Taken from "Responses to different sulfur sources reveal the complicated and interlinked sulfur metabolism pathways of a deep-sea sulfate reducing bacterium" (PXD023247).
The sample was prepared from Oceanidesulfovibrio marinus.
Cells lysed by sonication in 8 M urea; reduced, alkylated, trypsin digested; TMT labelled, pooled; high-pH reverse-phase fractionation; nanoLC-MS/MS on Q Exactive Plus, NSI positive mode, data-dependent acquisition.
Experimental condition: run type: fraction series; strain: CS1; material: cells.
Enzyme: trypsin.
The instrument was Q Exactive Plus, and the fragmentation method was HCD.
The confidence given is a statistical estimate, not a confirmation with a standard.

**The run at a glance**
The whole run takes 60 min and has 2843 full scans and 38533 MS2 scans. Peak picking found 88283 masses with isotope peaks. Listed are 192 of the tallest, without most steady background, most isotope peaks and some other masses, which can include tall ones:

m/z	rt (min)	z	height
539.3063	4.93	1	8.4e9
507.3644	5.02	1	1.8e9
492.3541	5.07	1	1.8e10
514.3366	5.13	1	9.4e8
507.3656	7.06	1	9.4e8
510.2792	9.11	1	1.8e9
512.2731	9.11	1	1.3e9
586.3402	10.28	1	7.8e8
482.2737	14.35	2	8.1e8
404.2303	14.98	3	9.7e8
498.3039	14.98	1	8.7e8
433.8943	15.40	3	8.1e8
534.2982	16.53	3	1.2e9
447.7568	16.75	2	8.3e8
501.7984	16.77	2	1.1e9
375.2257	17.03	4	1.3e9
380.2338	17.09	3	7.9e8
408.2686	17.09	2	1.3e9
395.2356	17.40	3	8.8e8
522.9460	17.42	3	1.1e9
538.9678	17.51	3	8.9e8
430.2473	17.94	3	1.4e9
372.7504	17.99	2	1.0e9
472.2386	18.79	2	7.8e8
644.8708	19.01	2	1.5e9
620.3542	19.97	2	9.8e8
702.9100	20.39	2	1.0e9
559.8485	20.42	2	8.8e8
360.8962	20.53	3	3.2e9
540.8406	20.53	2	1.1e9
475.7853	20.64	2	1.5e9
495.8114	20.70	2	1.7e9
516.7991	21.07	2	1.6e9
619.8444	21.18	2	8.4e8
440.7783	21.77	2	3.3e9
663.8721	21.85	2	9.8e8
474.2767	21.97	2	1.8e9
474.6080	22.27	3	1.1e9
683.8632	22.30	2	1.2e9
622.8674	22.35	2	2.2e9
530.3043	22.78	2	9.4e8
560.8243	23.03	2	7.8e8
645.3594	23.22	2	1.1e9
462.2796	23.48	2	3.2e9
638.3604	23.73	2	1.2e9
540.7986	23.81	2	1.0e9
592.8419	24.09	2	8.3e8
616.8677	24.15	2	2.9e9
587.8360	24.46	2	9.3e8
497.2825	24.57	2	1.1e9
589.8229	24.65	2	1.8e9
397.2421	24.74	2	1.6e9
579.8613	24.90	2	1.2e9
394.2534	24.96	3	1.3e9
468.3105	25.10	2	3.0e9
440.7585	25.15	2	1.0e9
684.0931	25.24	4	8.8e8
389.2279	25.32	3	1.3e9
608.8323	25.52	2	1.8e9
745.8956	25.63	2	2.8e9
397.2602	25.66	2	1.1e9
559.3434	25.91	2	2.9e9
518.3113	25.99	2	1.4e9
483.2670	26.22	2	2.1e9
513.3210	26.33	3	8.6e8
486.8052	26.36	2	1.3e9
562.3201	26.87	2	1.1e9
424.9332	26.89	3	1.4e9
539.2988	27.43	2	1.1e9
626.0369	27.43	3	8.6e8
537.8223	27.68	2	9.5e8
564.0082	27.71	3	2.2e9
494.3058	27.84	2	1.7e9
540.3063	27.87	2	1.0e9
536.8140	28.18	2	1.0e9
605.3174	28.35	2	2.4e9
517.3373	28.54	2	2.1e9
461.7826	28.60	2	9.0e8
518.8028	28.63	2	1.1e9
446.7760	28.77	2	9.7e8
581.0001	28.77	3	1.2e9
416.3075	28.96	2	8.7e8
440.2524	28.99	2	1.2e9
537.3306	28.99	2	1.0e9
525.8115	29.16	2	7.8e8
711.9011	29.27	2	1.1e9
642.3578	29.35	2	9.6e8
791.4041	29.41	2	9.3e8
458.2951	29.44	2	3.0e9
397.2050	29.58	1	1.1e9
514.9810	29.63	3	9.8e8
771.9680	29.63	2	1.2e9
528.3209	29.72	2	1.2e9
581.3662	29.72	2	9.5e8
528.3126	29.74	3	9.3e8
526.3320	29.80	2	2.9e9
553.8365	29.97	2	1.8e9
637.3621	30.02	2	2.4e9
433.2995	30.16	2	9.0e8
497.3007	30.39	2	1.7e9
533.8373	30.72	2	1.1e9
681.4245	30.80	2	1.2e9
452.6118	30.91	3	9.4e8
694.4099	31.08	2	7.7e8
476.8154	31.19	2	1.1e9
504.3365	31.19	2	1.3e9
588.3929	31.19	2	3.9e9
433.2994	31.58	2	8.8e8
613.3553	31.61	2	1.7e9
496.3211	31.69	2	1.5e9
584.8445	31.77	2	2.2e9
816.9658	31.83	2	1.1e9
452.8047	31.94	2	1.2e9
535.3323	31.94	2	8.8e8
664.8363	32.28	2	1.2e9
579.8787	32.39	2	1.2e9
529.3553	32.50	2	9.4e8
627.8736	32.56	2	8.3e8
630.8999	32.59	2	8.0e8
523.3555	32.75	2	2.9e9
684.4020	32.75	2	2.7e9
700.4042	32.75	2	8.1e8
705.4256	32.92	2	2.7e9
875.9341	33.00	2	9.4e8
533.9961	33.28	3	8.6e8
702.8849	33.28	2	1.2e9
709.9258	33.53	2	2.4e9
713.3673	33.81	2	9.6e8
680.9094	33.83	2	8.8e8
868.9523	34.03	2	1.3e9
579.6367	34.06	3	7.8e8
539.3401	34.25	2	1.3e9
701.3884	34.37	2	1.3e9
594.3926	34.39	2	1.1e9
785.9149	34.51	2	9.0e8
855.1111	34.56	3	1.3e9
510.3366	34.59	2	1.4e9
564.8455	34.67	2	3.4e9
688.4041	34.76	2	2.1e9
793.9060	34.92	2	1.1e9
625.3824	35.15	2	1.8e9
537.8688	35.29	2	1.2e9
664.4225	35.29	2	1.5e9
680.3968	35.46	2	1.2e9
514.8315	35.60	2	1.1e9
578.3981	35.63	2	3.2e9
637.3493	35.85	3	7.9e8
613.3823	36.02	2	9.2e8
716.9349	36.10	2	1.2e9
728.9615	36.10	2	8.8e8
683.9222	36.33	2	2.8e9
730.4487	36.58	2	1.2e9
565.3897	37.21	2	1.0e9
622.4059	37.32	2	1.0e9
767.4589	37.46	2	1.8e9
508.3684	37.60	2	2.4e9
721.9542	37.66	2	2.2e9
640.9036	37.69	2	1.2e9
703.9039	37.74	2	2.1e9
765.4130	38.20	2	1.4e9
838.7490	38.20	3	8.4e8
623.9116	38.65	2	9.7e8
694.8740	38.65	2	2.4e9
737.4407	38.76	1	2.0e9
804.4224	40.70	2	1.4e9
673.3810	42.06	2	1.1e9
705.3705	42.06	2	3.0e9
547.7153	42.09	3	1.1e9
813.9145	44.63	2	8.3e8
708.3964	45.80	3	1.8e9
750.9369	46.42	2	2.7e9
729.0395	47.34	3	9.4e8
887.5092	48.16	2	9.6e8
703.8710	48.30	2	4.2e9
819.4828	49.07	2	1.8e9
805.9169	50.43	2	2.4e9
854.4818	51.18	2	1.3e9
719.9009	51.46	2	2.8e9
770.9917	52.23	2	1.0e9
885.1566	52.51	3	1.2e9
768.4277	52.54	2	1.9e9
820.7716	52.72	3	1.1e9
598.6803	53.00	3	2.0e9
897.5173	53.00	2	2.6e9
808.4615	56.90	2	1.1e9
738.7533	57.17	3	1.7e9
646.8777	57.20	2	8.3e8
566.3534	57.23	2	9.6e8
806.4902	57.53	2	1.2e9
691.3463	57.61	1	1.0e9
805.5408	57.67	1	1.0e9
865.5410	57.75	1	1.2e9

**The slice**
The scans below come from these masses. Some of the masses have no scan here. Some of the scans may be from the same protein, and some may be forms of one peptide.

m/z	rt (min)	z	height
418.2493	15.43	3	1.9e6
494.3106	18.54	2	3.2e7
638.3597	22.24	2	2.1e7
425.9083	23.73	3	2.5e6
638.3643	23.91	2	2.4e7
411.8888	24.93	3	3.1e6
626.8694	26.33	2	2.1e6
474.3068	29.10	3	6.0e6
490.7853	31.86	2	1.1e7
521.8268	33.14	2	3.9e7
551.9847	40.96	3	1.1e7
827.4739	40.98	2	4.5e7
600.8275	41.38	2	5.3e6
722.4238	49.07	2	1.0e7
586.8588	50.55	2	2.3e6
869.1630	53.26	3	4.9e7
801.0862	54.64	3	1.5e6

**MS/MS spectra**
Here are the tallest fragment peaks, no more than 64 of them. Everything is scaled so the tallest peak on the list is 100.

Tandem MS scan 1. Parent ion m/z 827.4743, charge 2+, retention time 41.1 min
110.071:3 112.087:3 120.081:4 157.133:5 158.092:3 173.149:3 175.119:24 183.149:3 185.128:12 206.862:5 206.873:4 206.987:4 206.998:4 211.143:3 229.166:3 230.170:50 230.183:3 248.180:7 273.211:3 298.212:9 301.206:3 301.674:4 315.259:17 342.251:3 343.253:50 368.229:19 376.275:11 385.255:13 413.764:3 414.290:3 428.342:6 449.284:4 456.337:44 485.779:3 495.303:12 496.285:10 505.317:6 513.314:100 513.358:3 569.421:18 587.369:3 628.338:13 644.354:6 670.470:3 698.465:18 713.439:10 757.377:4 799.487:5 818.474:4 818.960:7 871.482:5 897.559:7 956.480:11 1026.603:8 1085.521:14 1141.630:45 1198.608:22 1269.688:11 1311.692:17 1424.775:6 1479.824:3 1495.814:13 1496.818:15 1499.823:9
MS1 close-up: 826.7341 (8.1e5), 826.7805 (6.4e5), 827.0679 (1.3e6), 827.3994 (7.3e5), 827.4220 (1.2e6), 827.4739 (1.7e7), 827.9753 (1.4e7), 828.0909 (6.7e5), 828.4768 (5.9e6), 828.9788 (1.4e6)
Annotated peaks:
175.119 → y_1 +R
385.255 → y_3 +PL
513.314 → y_4 +Q
628.338 → y_5 +D
757.377 → y_6 +E
956.480 → y_8 +QA
1085.521 → y_9 +E
1198.608 → y_10 +L
1311.692 → y_11 +I
343.253 → b_1 +[+229.1629]-L
456.337 → b_2 +I
569.421 → b_3 +L
698.465 → b_4 +E
897.559 → b_6 +QA
1026.603 → b_7 +E
1141.630 → b_8 +D
1269.688 → b_9 +Q
1479.824 → b_11 +PL
158.092 → y_1-NH3
368.229 → y_3-NH3
495.303 → y_4-H2O
496.285 → y_4-NH3
315.259 → a_1
428.342 → a_2
670.470 → a_4
818.474 → prec-H2O++
818.960 → prec-NH3++
183.149 → int PL-CO
211.143 → int PL
112.087 → immonium R-NH3
230.170 → intact tag
Interpretation: [+229.1629]-LILEQAEDQPLR
Probability: 99%
Close rivals: none close
From: LarC family nickel insertion protein (E8L03_17245, A0ABX6NMP7)

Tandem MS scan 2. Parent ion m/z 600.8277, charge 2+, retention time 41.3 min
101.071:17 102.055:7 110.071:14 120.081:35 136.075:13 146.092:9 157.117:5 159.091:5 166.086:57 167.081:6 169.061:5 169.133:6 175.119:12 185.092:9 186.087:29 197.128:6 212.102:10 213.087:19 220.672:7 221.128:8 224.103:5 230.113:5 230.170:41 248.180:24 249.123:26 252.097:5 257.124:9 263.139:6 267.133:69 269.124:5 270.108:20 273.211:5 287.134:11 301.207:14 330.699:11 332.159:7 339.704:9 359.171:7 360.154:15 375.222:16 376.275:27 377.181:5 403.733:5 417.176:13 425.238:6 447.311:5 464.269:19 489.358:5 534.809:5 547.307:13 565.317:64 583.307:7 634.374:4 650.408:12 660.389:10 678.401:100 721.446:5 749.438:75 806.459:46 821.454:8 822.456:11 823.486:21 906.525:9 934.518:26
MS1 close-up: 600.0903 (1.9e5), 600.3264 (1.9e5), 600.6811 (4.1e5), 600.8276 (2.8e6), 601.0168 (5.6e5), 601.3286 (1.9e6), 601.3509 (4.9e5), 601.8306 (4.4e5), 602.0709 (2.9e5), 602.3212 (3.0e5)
Annotated peaks:
166.086 → y_1 +F
267.133 → y_2 +T
301.207 → b_1 +[+229.1629]-A
464.269 → b_2 +Y
565.317 → b_3 +T
678.401 → b_4 +L
749.438 → b_5 +A
806.459 → b_6 +G
934.518 → b_7 +Q
249.123 → y_2-H2O
377.181 → y_3-H2O
547.307 → b_3-H2O
660.389 → b_4-H2O
273.211 → a_1
650.408 → a_4
721.446 → a_5
906.525 → a_7
186.087 → int GQ
212.102 → int QT-H2O
230.113 → int QT
257.124 → int AGQ
269.124 → int GQT-H2O
287.134 → int GQT
101.071 → immonium Q
120.081 → immonium F
136.075 → immonium Y
230.170 → intact tag
Interpretation: [+229.1629]-AYTLAGQTF
Probability: 99%
Close rivals: none close
From: LarC family nickel insertion protein (E8L03_17245, A0ABX6NMP7)

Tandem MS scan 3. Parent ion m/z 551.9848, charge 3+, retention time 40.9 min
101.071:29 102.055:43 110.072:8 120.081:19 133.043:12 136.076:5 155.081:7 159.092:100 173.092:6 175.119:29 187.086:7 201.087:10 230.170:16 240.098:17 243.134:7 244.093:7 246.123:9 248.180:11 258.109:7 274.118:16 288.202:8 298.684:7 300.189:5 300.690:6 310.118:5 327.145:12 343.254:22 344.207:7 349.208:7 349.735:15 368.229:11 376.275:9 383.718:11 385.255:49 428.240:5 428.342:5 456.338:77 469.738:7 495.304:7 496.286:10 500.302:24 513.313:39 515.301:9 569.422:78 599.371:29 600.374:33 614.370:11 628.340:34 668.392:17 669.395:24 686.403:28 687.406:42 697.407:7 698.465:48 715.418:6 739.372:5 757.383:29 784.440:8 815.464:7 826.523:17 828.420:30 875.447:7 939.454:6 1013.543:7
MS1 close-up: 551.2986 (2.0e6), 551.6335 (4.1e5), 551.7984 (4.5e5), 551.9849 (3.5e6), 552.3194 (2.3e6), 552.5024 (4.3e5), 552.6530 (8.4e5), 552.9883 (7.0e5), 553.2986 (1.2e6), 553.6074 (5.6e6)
Same neutral mass as scan 1, in a different charge state and at about the same time. The peaks in common include scan 1's b_2, b_3, b_4, y_1, y_3, y_4, y_5 and y_6.
Annotated peaks:
175.119 → y_1 +R
288.202 → y_2 +L
385.255 → y_3 +P
513.313 → y_4 +Q
628.340 → y_5 +D
757.383 → y_6 +E
828.420 → y_7 +A
343.254 → b_1 +[+229.1629]-L
456.338 → b_2 +I
569.422 → b_3 +L
698.465 → b_4 +E
826.523 → b_5 +Q
368.229 → y_3-NH3
495.304 → y_4-H2O
496.286 → y_4-NH3
739.372 → y_6-H2O
939.454 → y_8-NH3
469.738 → y_8-H2O++
428.342 → a_2
173.092 → int AE-CO
201.087 → int AE
240.098 → int EQ-H2O
243.134 → int LE
244.093 → int DQ
258.109 → int EQ
101.071 → immonium Q
102.055 → immonium E
230.170 → intact tag
Interpretation: [+229.1629]-LILEQAEDQPLR
Probability: 99%
Close rivals: none close
From: LarC family nickel insertion protein (E8L03_17245, A0ABX6NMP7)

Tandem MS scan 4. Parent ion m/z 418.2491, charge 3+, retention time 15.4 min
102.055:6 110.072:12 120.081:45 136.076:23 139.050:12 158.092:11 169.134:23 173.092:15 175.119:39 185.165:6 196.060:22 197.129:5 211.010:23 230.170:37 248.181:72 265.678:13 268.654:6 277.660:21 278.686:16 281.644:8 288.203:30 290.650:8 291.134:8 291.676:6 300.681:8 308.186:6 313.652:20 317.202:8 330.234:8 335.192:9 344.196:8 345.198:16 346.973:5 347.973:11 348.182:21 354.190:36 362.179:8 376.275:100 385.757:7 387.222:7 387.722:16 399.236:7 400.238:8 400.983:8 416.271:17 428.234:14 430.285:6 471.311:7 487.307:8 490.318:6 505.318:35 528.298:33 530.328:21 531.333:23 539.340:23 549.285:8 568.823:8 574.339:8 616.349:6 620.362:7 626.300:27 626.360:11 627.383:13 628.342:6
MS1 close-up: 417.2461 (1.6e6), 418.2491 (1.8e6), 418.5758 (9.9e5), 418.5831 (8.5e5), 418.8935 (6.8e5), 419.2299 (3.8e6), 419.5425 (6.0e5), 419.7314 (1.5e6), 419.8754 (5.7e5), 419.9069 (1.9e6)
Annotated peaks:
376.275 → y_1 +K[+229.1629]
505.318 → y_2 +E
416.271 → b_2 +[+229.1629]-VS
620.362 → b_4 +FG
487.307 → y_2-H2O
616.349 → y_3-NH3
308.186 → y_3-H2O++
102.055 → immonium E
120.081 → immonium F
230.170 → intact tag
Interpretation: [+229.1629]-VSFGQEK[+229.1629]
Probability: 65%
Close rivals: none close
From: Large ribosomal subunit protein uL1 (rplA, A0A6P1ZIH1), if the peptide is right

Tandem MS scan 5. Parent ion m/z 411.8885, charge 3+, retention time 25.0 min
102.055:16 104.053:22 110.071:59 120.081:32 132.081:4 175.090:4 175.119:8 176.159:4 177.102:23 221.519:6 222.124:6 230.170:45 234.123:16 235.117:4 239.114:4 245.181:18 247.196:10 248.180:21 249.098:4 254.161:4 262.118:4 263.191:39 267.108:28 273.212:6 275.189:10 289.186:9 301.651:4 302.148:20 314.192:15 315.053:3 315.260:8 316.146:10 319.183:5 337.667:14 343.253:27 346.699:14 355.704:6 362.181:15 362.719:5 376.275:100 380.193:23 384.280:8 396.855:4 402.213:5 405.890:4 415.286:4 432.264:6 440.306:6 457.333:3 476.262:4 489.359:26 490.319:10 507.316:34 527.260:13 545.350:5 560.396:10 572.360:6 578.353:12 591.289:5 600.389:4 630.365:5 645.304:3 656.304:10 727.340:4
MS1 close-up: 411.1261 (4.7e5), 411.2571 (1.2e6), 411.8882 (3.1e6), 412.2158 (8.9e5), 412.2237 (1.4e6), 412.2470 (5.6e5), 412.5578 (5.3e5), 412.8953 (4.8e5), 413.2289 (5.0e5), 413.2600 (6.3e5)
Annotated peaks:
376.275 → y_1 +K[+229.1629]
507.316 → y_2 +M
254.161 → y_2++
578.353 → y_3 +A
267.108 → b_2 +HE
380.193 → b_3 +I
527.260 → b_4 +F
656.304 → b_5 +E
727.340 → b_6 +A
249.098 → b_2-H2O
362.181 → b_3-H2O
239.114 → a_2
102.055 → immonium E
104.053 → immonium M
110.071 → immonium H
120.081 → immonium F
230.170 → intact tag
Interpretation: HEIFEAMK[+229.1629]
Probability: 99%
Close rivals: none close
From: Large ribosomal subunit protein uL1 (rplA, A0A6P1ZIH1)

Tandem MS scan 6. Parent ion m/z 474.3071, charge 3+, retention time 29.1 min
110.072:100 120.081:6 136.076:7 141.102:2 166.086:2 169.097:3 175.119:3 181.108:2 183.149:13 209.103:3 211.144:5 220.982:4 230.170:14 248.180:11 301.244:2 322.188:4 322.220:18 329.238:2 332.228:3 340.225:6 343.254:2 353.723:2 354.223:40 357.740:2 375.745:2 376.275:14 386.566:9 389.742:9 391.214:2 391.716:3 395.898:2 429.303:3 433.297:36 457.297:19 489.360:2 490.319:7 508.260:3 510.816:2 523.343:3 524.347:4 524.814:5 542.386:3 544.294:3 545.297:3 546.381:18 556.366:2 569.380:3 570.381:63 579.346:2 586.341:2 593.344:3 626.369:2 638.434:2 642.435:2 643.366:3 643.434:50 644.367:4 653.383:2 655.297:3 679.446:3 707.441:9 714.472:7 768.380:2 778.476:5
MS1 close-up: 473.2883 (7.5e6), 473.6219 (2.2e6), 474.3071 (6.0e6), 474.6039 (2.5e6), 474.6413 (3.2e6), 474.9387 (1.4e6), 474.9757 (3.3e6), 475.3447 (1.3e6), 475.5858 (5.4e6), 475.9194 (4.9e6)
Annotated peaks:
376.275 → y_1 +K[+229.1629]
433.297 → y_2 +G
546.381 → y_3 +L
643.434 → y_4 +P
322.220 → y_4++
714.472 → y_5 +A
357.740 → y_5++
457.297 → b_3 +[+229.1629]-AGV
570.381 → b_4 +L
707.441 → b_5 +H
354.223 → b_5++
778.476 → b_6 +A
389.742 → b_6++
429.303 → a_3
542.386 → a_4
679.446 → a_5
141.102 → int AP-CO
169.097 → int AP
181.108 → int HA-CO
183.149 → int PL-CO
209.103 → int HA
211.144 → int PL
322.188 → int LHA
110.072 → immonium H
230.170 → intact tag
Interpretation: [+229.1629]-AGVLHAPLGK[+229.1629]
Probability: 99%
Close rivals: none close
From: Large ribosomal subunit protein uL1 (rplA, A0A6P1ZIH1)

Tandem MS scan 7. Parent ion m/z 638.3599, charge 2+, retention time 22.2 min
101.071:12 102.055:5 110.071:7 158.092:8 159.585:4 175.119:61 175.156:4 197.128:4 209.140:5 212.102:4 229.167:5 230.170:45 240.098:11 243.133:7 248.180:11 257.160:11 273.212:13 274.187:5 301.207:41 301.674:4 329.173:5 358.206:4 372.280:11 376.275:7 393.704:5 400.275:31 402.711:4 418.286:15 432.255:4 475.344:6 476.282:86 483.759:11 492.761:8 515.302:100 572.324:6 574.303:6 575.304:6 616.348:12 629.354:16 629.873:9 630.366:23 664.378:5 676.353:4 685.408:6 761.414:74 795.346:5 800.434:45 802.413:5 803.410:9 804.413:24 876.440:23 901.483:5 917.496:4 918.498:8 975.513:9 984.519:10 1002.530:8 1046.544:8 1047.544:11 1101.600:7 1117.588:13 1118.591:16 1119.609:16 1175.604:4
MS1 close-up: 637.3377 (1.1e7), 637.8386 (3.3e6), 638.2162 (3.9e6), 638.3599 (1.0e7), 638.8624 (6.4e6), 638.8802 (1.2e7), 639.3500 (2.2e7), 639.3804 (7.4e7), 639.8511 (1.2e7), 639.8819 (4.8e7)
Annotated peaks:
175.119 → y_1 +R
274.187 → y_2 +V
476.282 → y_4 +TT
761.414 → y_7 +GID
876.440 → y_8 +D
975.513 → y_9 +V
301.207 → b_1 +[+229.1629]-A
400.275 → b_2 +V
515.302 → b_3 +D
572.324 → b_4 +G
685.408 → b_5 +I
800.434 → b_6 +D
901.483 → b_7 +T
1002.530 → b_8 +T
1101.600 → b_9 +V
158.092 → y_1-NH3
257.160 → y_2-NH3
358.206 → y_3-NH3
984.519 → b_8-H2O
273.212 → a_1
372.280 → a_2
629.354 → prec-H2O++
230.170 → intact tag
Interpretation: [+229.1629]-AVDGIDTTVR
Probability: 99%
Close rivals: none close
From: Large ribosomal subunit protein uL1 (rplA, A0A6P1ZIH1)

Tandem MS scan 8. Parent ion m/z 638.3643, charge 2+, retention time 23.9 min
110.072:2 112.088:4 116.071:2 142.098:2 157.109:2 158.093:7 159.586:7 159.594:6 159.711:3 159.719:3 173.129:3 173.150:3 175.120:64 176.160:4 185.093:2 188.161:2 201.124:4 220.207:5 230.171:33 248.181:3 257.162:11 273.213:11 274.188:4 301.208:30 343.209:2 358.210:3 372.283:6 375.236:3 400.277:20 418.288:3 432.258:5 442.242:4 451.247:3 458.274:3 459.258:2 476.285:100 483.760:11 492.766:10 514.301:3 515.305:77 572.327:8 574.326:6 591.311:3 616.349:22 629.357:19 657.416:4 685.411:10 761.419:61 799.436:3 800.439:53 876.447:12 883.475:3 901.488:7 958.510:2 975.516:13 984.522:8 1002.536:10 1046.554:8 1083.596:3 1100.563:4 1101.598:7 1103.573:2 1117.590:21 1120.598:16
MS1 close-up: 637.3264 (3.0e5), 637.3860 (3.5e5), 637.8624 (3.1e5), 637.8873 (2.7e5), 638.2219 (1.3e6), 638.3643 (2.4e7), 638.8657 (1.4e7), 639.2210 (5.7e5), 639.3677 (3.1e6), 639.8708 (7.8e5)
The same precursor as scan 7, but 2 min later. Shared peaks include that scan's b_8, b_9, y_1, y_2, y_4, y_7, y_8 and y_9.
Annotated peaks:
175.120 → y_1 +R
274.188 → y_2 +V
375.236 → y_3 +T
476.285 → y_4 +T
591.311 → y_5 +D
761.419 → y_7 +GI
876.447 → y_8 +D
975.516 → y_9 +V
301.208 → b_1 +[+229.1629]-A
400.277 → b_2 +V
515.305 → b_3 +D
572.327 → b_4 +G
685.411 → b_5 +I
800.439 → b_6 +D
901.488 → b_7 +T
1002.536 → b_8 +T
1101.598 → b_9 +V
157.109 → y_1-H2O
158.093 → y_1-NH3
257.162 → y_2-NH3
358.210 → y_3-NH3
458.274 → y_4-H2O
459.258 → y_4-NH3
883.475 → b_7-H2O
984.522 → b_8-H2O
1083.596 → b_9-H2O
273.213 → a_1
372.283 → a_2
657.416 → a_5
629.357 → prec-H2O++
173.129 → int TV-CO
201.124 → int TV
112.088 → immonium R-NH3
230.171 → intact tag
Interpretation: [+229.1629]-AVDGIDTTVR
Probability: 90%
Close rivals: none close
From: Large ribosomal subunit protein uL1 (rplA, A0A6P1ZIH1)

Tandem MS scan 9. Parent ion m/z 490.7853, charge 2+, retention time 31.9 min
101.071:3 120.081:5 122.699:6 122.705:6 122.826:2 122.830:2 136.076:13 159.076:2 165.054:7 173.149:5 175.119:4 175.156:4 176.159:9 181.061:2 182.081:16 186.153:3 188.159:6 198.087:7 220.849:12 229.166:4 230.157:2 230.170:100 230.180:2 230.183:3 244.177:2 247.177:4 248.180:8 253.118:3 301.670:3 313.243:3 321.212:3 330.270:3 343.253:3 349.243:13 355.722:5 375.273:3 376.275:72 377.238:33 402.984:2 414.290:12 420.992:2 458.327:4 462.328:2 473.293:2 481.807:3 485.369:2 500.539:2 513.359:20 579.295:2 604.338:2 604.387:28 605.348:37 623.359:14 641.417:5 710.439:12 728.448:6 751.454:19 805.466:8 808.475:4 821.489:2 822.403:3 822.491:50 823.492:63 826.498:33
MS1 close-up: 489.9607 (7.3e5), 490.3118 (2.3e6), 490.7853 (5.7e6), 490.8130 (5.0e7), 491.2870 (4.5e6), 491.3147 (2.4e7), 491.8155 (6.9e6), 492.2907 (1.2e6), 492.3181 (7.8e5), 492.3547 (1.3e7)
Annotated peaks:
182.081 → y_1 +Y
253.118 → y_2 +A
343.253 → b_1 +[+229.1629]-L
414.290 → b_2 +A
513.359 → b_3 +V
641.417 → b_4 +Q
728.448 → b_5 +S
710.439 → b_5-H2O
485.369 → a_3
101.071 → immonium Q
136.076 → immonium Y
230.170 → intact tag
Interpretation: [+229.1629]-LAVQSAY
Probability: 75%
Close rivals: none close
From: Large ribosomal subunit protein uL1 (rplA, A0A6P1ZIH1), if the peptide is right

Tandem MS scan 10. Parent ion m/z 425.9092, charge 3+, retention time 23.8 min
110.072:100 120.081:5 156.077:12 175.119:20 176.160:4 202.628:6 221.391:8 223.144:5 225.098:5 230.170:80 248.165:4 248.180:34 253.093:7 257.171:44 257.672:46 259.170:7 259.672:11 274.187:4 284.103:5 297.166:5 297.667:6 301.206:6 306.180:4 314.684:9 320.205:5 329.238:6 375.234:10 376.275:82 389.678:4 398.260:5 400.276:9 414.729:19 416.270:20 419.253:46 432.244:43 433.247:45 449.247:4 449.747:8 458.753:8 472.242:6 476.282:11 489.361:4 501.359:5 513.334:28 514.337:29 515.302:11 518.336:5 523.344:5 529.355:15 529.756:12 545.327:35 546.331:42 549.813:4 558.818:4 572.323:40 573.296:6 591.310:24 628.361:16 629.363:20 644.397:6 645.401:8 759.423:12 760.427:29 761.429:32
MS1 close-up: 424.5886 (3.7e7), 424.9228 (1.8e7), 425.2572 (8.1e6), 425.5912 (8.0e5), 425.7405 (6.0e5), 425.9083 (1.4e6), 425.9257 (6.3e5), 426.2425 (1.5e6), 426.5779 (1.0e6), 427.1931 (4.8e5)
The same neutral mass as scan 7, in a different charge state, but 2 min later. Recurring here: scan 7's b_1, b_2, b_3, b_4, y_1, y_2 and y_4.
Annotated peaks:
175.119 → y_1 +R
274.187 → y_2 +V
375.234 → y_3 +T
476.282 → y_4 +T
591.310 → y_5 +D
301.206 → b_1 +[+229.1629]-A
400.276 → b_2 +V
515.302 → b_3 +D
572.323 → b_4 +G
573.296 → y_5-H2O
230.170 → intact tag
Interpretation: [+229.1629]-AVDGIDTTVR
Probability: 90%
Close rivals: none close
From: Large ribosomal subunit protein uL1 (rplA, A0A6P1ZIH1)

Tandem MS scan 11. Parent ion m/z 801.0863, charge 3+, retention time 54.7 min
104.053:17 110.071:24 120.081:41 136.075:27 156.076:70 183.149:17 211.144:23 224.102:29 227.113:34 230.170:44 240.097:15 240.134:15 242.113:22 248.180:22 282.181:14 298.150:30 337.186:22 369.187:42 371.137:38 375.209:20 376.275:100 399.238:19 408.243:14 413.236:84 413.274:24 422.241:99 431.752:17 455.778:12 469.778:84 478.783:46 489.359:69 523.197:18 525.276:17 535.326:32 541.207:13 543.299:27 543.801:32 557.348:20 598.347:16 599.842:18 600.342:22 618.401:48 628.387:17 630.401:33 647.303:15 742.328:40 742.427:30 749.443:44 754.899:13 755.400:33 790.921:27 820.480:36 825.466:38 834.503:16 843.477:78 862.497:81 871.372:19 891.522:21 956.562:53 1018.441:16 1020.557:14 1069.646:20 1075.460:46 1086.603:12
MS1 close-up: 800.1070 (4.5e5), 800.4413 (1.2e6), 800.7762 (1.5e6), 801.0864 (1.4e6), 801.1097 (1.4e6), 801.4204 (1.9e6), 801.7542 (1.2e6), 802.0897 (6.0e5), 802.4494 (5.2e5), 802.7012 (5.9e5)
Annotated peaks:
156.076 → y_1 +H
227.113 → y_2 +A
298.150 → y_3 +A
369.187 → y_4 +A
525.276 → y_6 +GV
742.328 → y_8 +GC[+57.0215]
871.372 → y_9 +E
1018.441 → y_10 +F
1075.460 → y_11 +G
557.348 → b_3 +[+229.1629]-VVE
628.387 → b_4 +A
742.427 → b_5 +N
843.477 → b_6 +T
956.562 → b_7 +L
1069.646 → b_8 +L
825.466 → b_6-H2O
110.071 → immonium H
120.081 → immonium F
230.170 → intact tag
Interpretation: [+229.1629]-VVEANTLLSGLGFEGC[+57.0215]GVAAAH
Probability: 99%
Close rivals: none close
From: Glycerol dehydrogenase (DQK91_18100, A0A6P1ZBV2)

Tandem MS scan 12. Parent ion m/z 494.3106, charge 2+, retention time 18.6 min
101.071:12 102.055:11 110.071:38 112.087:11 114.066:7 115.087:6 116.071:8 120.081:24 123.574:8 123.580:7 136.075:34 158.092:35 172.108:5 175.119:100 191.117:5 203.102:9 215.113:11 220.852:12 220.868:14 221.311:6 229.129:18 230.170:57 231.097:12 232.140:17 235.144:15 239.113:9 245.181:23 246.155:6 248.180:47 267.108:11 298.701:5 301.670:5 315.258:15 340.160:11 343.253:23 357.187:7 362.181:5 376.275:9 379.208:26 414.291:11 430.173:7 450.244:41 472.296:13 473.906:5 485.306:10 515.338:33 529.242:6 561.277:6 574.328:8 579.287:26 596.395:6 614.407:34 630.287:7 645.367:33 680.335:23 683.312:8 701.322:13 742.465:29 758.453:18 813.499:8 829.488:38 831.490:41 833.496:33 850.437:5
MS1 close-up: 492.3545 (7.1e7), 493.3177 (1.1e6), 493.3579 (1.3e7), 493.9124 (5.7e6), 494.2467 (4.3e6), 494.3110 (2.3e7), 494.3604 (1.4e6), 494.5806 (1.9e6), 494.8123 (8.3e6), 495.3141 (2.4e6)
Annotated peaks:
175.119 → y_1 +R
246.155 → y_2 +A
574.328 → y_5 +TVQ
645.367 → y_6 +A
343.253 → b_1 +[+229.1629]-L
414.291 → b_2 +A
515.338 → b_3 +T
614.407 → b_4 +V
742.465 → b_5 +Q
813.499 → b_6 +A
158.092 → y_1-NH3
229.129 → y_2-NH3
357.187 → y_3-NH3
596.395 → b_4-H2O
315.258 → a_1
485.306 → prec-H2O++
101.071 → immonium Q
112.087 → immonium R-NH3
230.170 → intact tag
Interpretation: [+229.1629]-LATVQAR
Probability: 99%
Close rivals: none close
From: Aminotransferase (E8L03_07495, A0ABX6NGE0)

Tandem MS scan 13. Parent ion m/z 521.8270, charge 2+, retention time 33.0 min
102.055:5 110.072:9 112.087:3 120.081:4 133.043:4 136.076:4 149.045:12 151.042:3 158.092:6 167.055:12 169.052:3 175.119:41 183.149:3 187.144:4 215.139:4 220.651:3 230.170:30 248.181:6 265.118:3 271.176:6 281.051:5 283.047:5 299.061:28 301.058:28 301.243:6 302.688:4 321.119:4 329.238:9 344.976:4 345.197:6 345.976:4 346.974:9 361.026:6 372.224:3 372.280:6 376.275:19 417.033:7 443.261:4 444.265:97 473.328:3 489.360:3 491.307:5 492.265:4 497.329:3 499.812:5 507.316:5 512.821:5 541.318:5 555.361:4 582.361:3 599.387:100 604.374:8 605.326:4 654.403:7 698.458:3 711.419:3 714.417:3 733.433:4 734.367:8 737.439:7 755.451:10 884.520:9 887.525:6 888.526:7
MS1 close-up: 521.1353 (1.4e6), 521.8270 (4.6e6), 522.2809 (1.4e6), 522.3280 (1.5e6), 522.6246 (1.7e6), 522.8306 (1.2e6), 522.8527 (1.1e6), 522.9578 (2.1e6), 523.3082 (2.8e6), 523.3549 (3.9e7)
Annotated peaks:
175.119 → y_1 +R
599.387 → y_5
714.417 → y_6 +D
329.238 → b_1 +[+229.1629]-V
444.265 → b_2 +D
541.318 → b_3 +P
654.403 → b_4 +L
755.451 → b_5 +T
158.092 → y_1-NH3
271.176 → y_2-NH3
372.224 → y_3-NH3
582.361 → y_5-NH3
737.439 → b_5-H2O
301.243 → a_1
512.821 → prec-H2O++
187.144 → int LT-CO
215.139 → int LT
112.087 → immonium R-NH3
230.170 → intact tag
Interpretation: [+229.1629]-VDPLTIR
Probability: 99%
Close rivals: none close
From: Large ribosomal subunit protein uL1 (rplA, A0A6P1ZIH1)

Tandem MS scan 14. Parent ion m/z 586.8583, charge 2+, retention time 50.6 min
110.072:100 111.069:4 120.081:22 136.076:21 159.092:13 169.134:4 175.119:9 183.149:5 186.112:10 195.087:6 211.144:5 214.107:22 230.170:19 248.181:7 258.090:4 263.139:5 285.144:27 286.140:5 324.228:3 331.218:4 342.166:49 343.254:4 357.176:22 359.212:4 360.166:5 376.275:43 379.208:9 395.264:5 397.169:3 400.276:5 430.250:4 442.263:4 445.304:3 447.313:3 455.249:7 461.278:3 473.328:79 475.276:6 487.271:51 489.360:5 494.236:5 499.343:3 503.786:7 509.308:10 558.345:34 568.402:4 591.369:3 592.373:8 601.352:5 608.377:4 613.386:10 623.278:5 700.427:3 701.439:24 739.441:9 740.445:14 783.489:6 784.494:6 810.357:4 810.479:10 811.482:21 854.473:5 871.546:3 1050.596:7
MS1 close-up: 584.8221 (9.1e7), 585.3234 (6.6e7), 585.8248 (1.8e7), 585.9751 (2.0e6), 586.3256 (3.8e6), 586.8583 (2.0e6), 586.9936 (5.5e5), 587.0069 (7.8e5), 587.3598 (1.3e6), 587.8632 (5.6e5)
Annotated peaks: -
Interpretation: no reliable match

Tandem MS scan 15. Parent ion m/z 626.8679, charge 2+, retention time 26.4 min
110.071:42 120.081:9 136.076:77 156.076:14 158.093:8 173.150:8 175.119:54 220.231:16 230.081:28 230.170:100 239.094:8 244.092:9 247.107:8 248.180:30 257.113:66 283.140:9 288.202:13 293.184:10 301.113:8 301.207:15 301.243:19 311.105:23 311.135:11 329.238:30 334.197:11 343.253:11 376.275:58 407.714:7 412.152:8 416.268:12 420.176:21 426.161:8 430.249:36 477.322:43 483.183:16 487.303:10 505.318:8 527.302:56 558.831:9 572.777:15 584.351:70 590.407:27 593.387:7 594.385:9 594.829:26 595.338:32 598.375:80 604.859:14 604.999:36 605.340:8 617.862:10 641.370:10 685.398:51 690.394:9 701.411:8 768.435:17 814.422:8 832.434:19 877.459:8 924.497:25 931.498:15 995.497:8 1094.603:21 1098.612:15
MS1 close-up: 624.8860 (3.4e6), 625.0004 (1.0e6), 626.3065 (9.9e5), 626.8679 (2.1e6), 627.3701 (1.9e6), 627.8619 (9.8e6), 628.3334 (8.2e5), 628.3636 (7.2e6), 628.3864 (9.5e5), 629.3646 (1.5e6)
Annotated peaks:
376.275 → y_1 +K[+229.1629]
505.318 → y_2 +E
690.394 → y_4 +GQ
924.497 → y_6 +SF
329.238 → b_1 +[+229.1629]-V
416.268 → b_2 +S
877.459 → b_6
487.303 → y_2-H2O
301.243 → a_1
617.862 → prec-H2O++
120.081 → immonium F
230.170 → intact tag
Interpretation: [+229.1629]-VSFGQEK[+229.1629]
Probability: 80%
Close rivals: none close
From: Large ribosomal subunit protein uL1 (rplA, A0A6P1ZIH1), if the peptide is right

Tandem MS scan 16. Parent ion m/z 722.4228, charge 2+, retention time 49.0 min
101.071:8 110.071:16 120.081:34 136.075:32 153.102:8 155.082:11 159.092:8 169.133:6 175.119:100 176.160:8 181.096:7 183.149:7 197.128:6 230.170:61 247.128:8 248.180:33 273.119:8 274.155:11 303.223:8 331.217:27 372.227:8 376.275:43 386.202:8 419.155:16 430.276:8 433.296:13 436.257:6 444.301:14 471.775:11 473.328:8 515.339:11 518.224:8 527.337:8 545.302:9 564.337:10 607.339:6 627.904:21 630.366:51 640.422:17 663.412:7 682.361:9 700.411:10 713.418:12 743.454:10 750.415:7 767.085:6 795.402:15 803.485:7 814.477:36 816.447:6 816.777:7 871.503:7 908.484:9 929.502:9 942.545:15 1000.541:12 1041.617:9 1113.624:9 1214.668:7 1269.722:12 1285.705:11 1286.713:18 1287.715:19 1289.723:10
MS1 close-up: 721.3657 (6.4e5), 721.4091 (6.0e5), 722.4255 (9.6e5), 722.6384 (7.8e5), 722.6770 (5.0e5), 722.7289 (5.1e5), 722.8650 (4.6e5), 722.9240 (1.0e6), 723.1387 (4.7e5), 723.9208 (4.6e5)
Annotated peaks:
175.119 → y_1 +R
814.477 → y_7
929.502 → y_8 +D
1000.541 → y_9 +A
1113.624 → y_10 +L
331.217 → b_1 +[+229.1629]-T
444.301 → b_2 +L
515.339 → b_3 +A
630.366 → b_4 +D
743.454 → b_5 +I
871.503 → b_6 +Q
942.545 → b_7 +A
1041.617 → b_8 +V
1269.722 → b_10 +LD
273.119 → y_2-NH3
386.202 → y_3-NH3
303.223 → a_1
713.418 → prec-H2O++
101.071 → immonium Q
230.170 → intact tag
Interpretation: [+229.1629]-TLADIQAVLDR
Probability: 99%
Close rivals: none close
From: LarC family nickel insertion protein (E8L03_17245, A0ABX6NMP7)

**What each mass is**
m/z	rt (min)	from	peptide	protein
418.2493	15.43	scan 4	[+229.1629]-VSFGQEK[+229.1629] (uncertain)	rplA, if the peptide is right
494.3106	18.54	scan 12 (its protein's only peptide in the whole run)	[+229.1629]-LATVQAR	Aminotransferase (A0ABX6NGE0) (rests on one peptide)
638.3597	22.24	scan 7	[+229.1629]-AVDGIDTTVR	rplA
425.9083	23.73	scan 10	[+229.1629]-AVDGIDTTVR	rplA
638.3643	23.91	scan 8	[+229.1629]-AVDGIDTTVR	rplA
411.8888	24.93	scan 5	HEIFEAMK[+229.1629]	rplA
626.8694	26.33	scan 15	[+229.1629]-VSFGQEK[+229.1629] (uncertain)	rplA, if the peptide is right
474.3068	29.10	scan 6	[+229.1629]-AGVLHAPLGK[+229.1629]	rplA
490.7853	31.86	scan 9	[+229.1629]-LAVQSAY (uncertain)	rplA, if the peptide is right
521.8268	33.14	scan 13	[+229.1629]-VDPLTIR	rplA
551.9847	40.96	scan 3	[+229.1629]-LILEQAEDQPLR	LarC family nickel insertion protein (A0ABX6NMP7)
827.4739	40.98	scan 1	[+229.1629]-LILEQAEDQPLR	LarC family nickel insertion protein (A0ABX6NMP7)
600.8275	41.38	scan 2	[+229.1629]-AYTLAGQTF	LarC family nickel insertion protein (A0ABX6NMP7)
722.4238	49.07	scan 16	[+229.1629]-TLADIQAVLDR	LarC family nickel insertion protein (A0ABX6NMP7)
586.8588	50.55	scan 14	unassigned	-
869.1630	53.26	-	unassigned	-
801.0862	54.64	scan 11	[+229.1629]-VVEANTLLSGLGFEGC[+57.0215]GVAAAH	Glycerol dehydrogenase (A0A6P1ZBV2)

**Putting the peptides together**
- Scans 1, 2, 3 and 16: 3 peptides of LarC family nickel insertion protein (E8L03_17245, A0ABX6NMP7). These scans cover residues 59-81 and 345-353 of its 382 residues.
- Scans 5, 6, 7, 8, 10 and 13: 4 peptides of Large ribosomal subunit protein uL1 (rplA, A0A6P1ZIH1). These scans cover residues 10-27, 167-176 and 223-229 of its 234 residues. Scans 4, 9 and 15 may belong here too.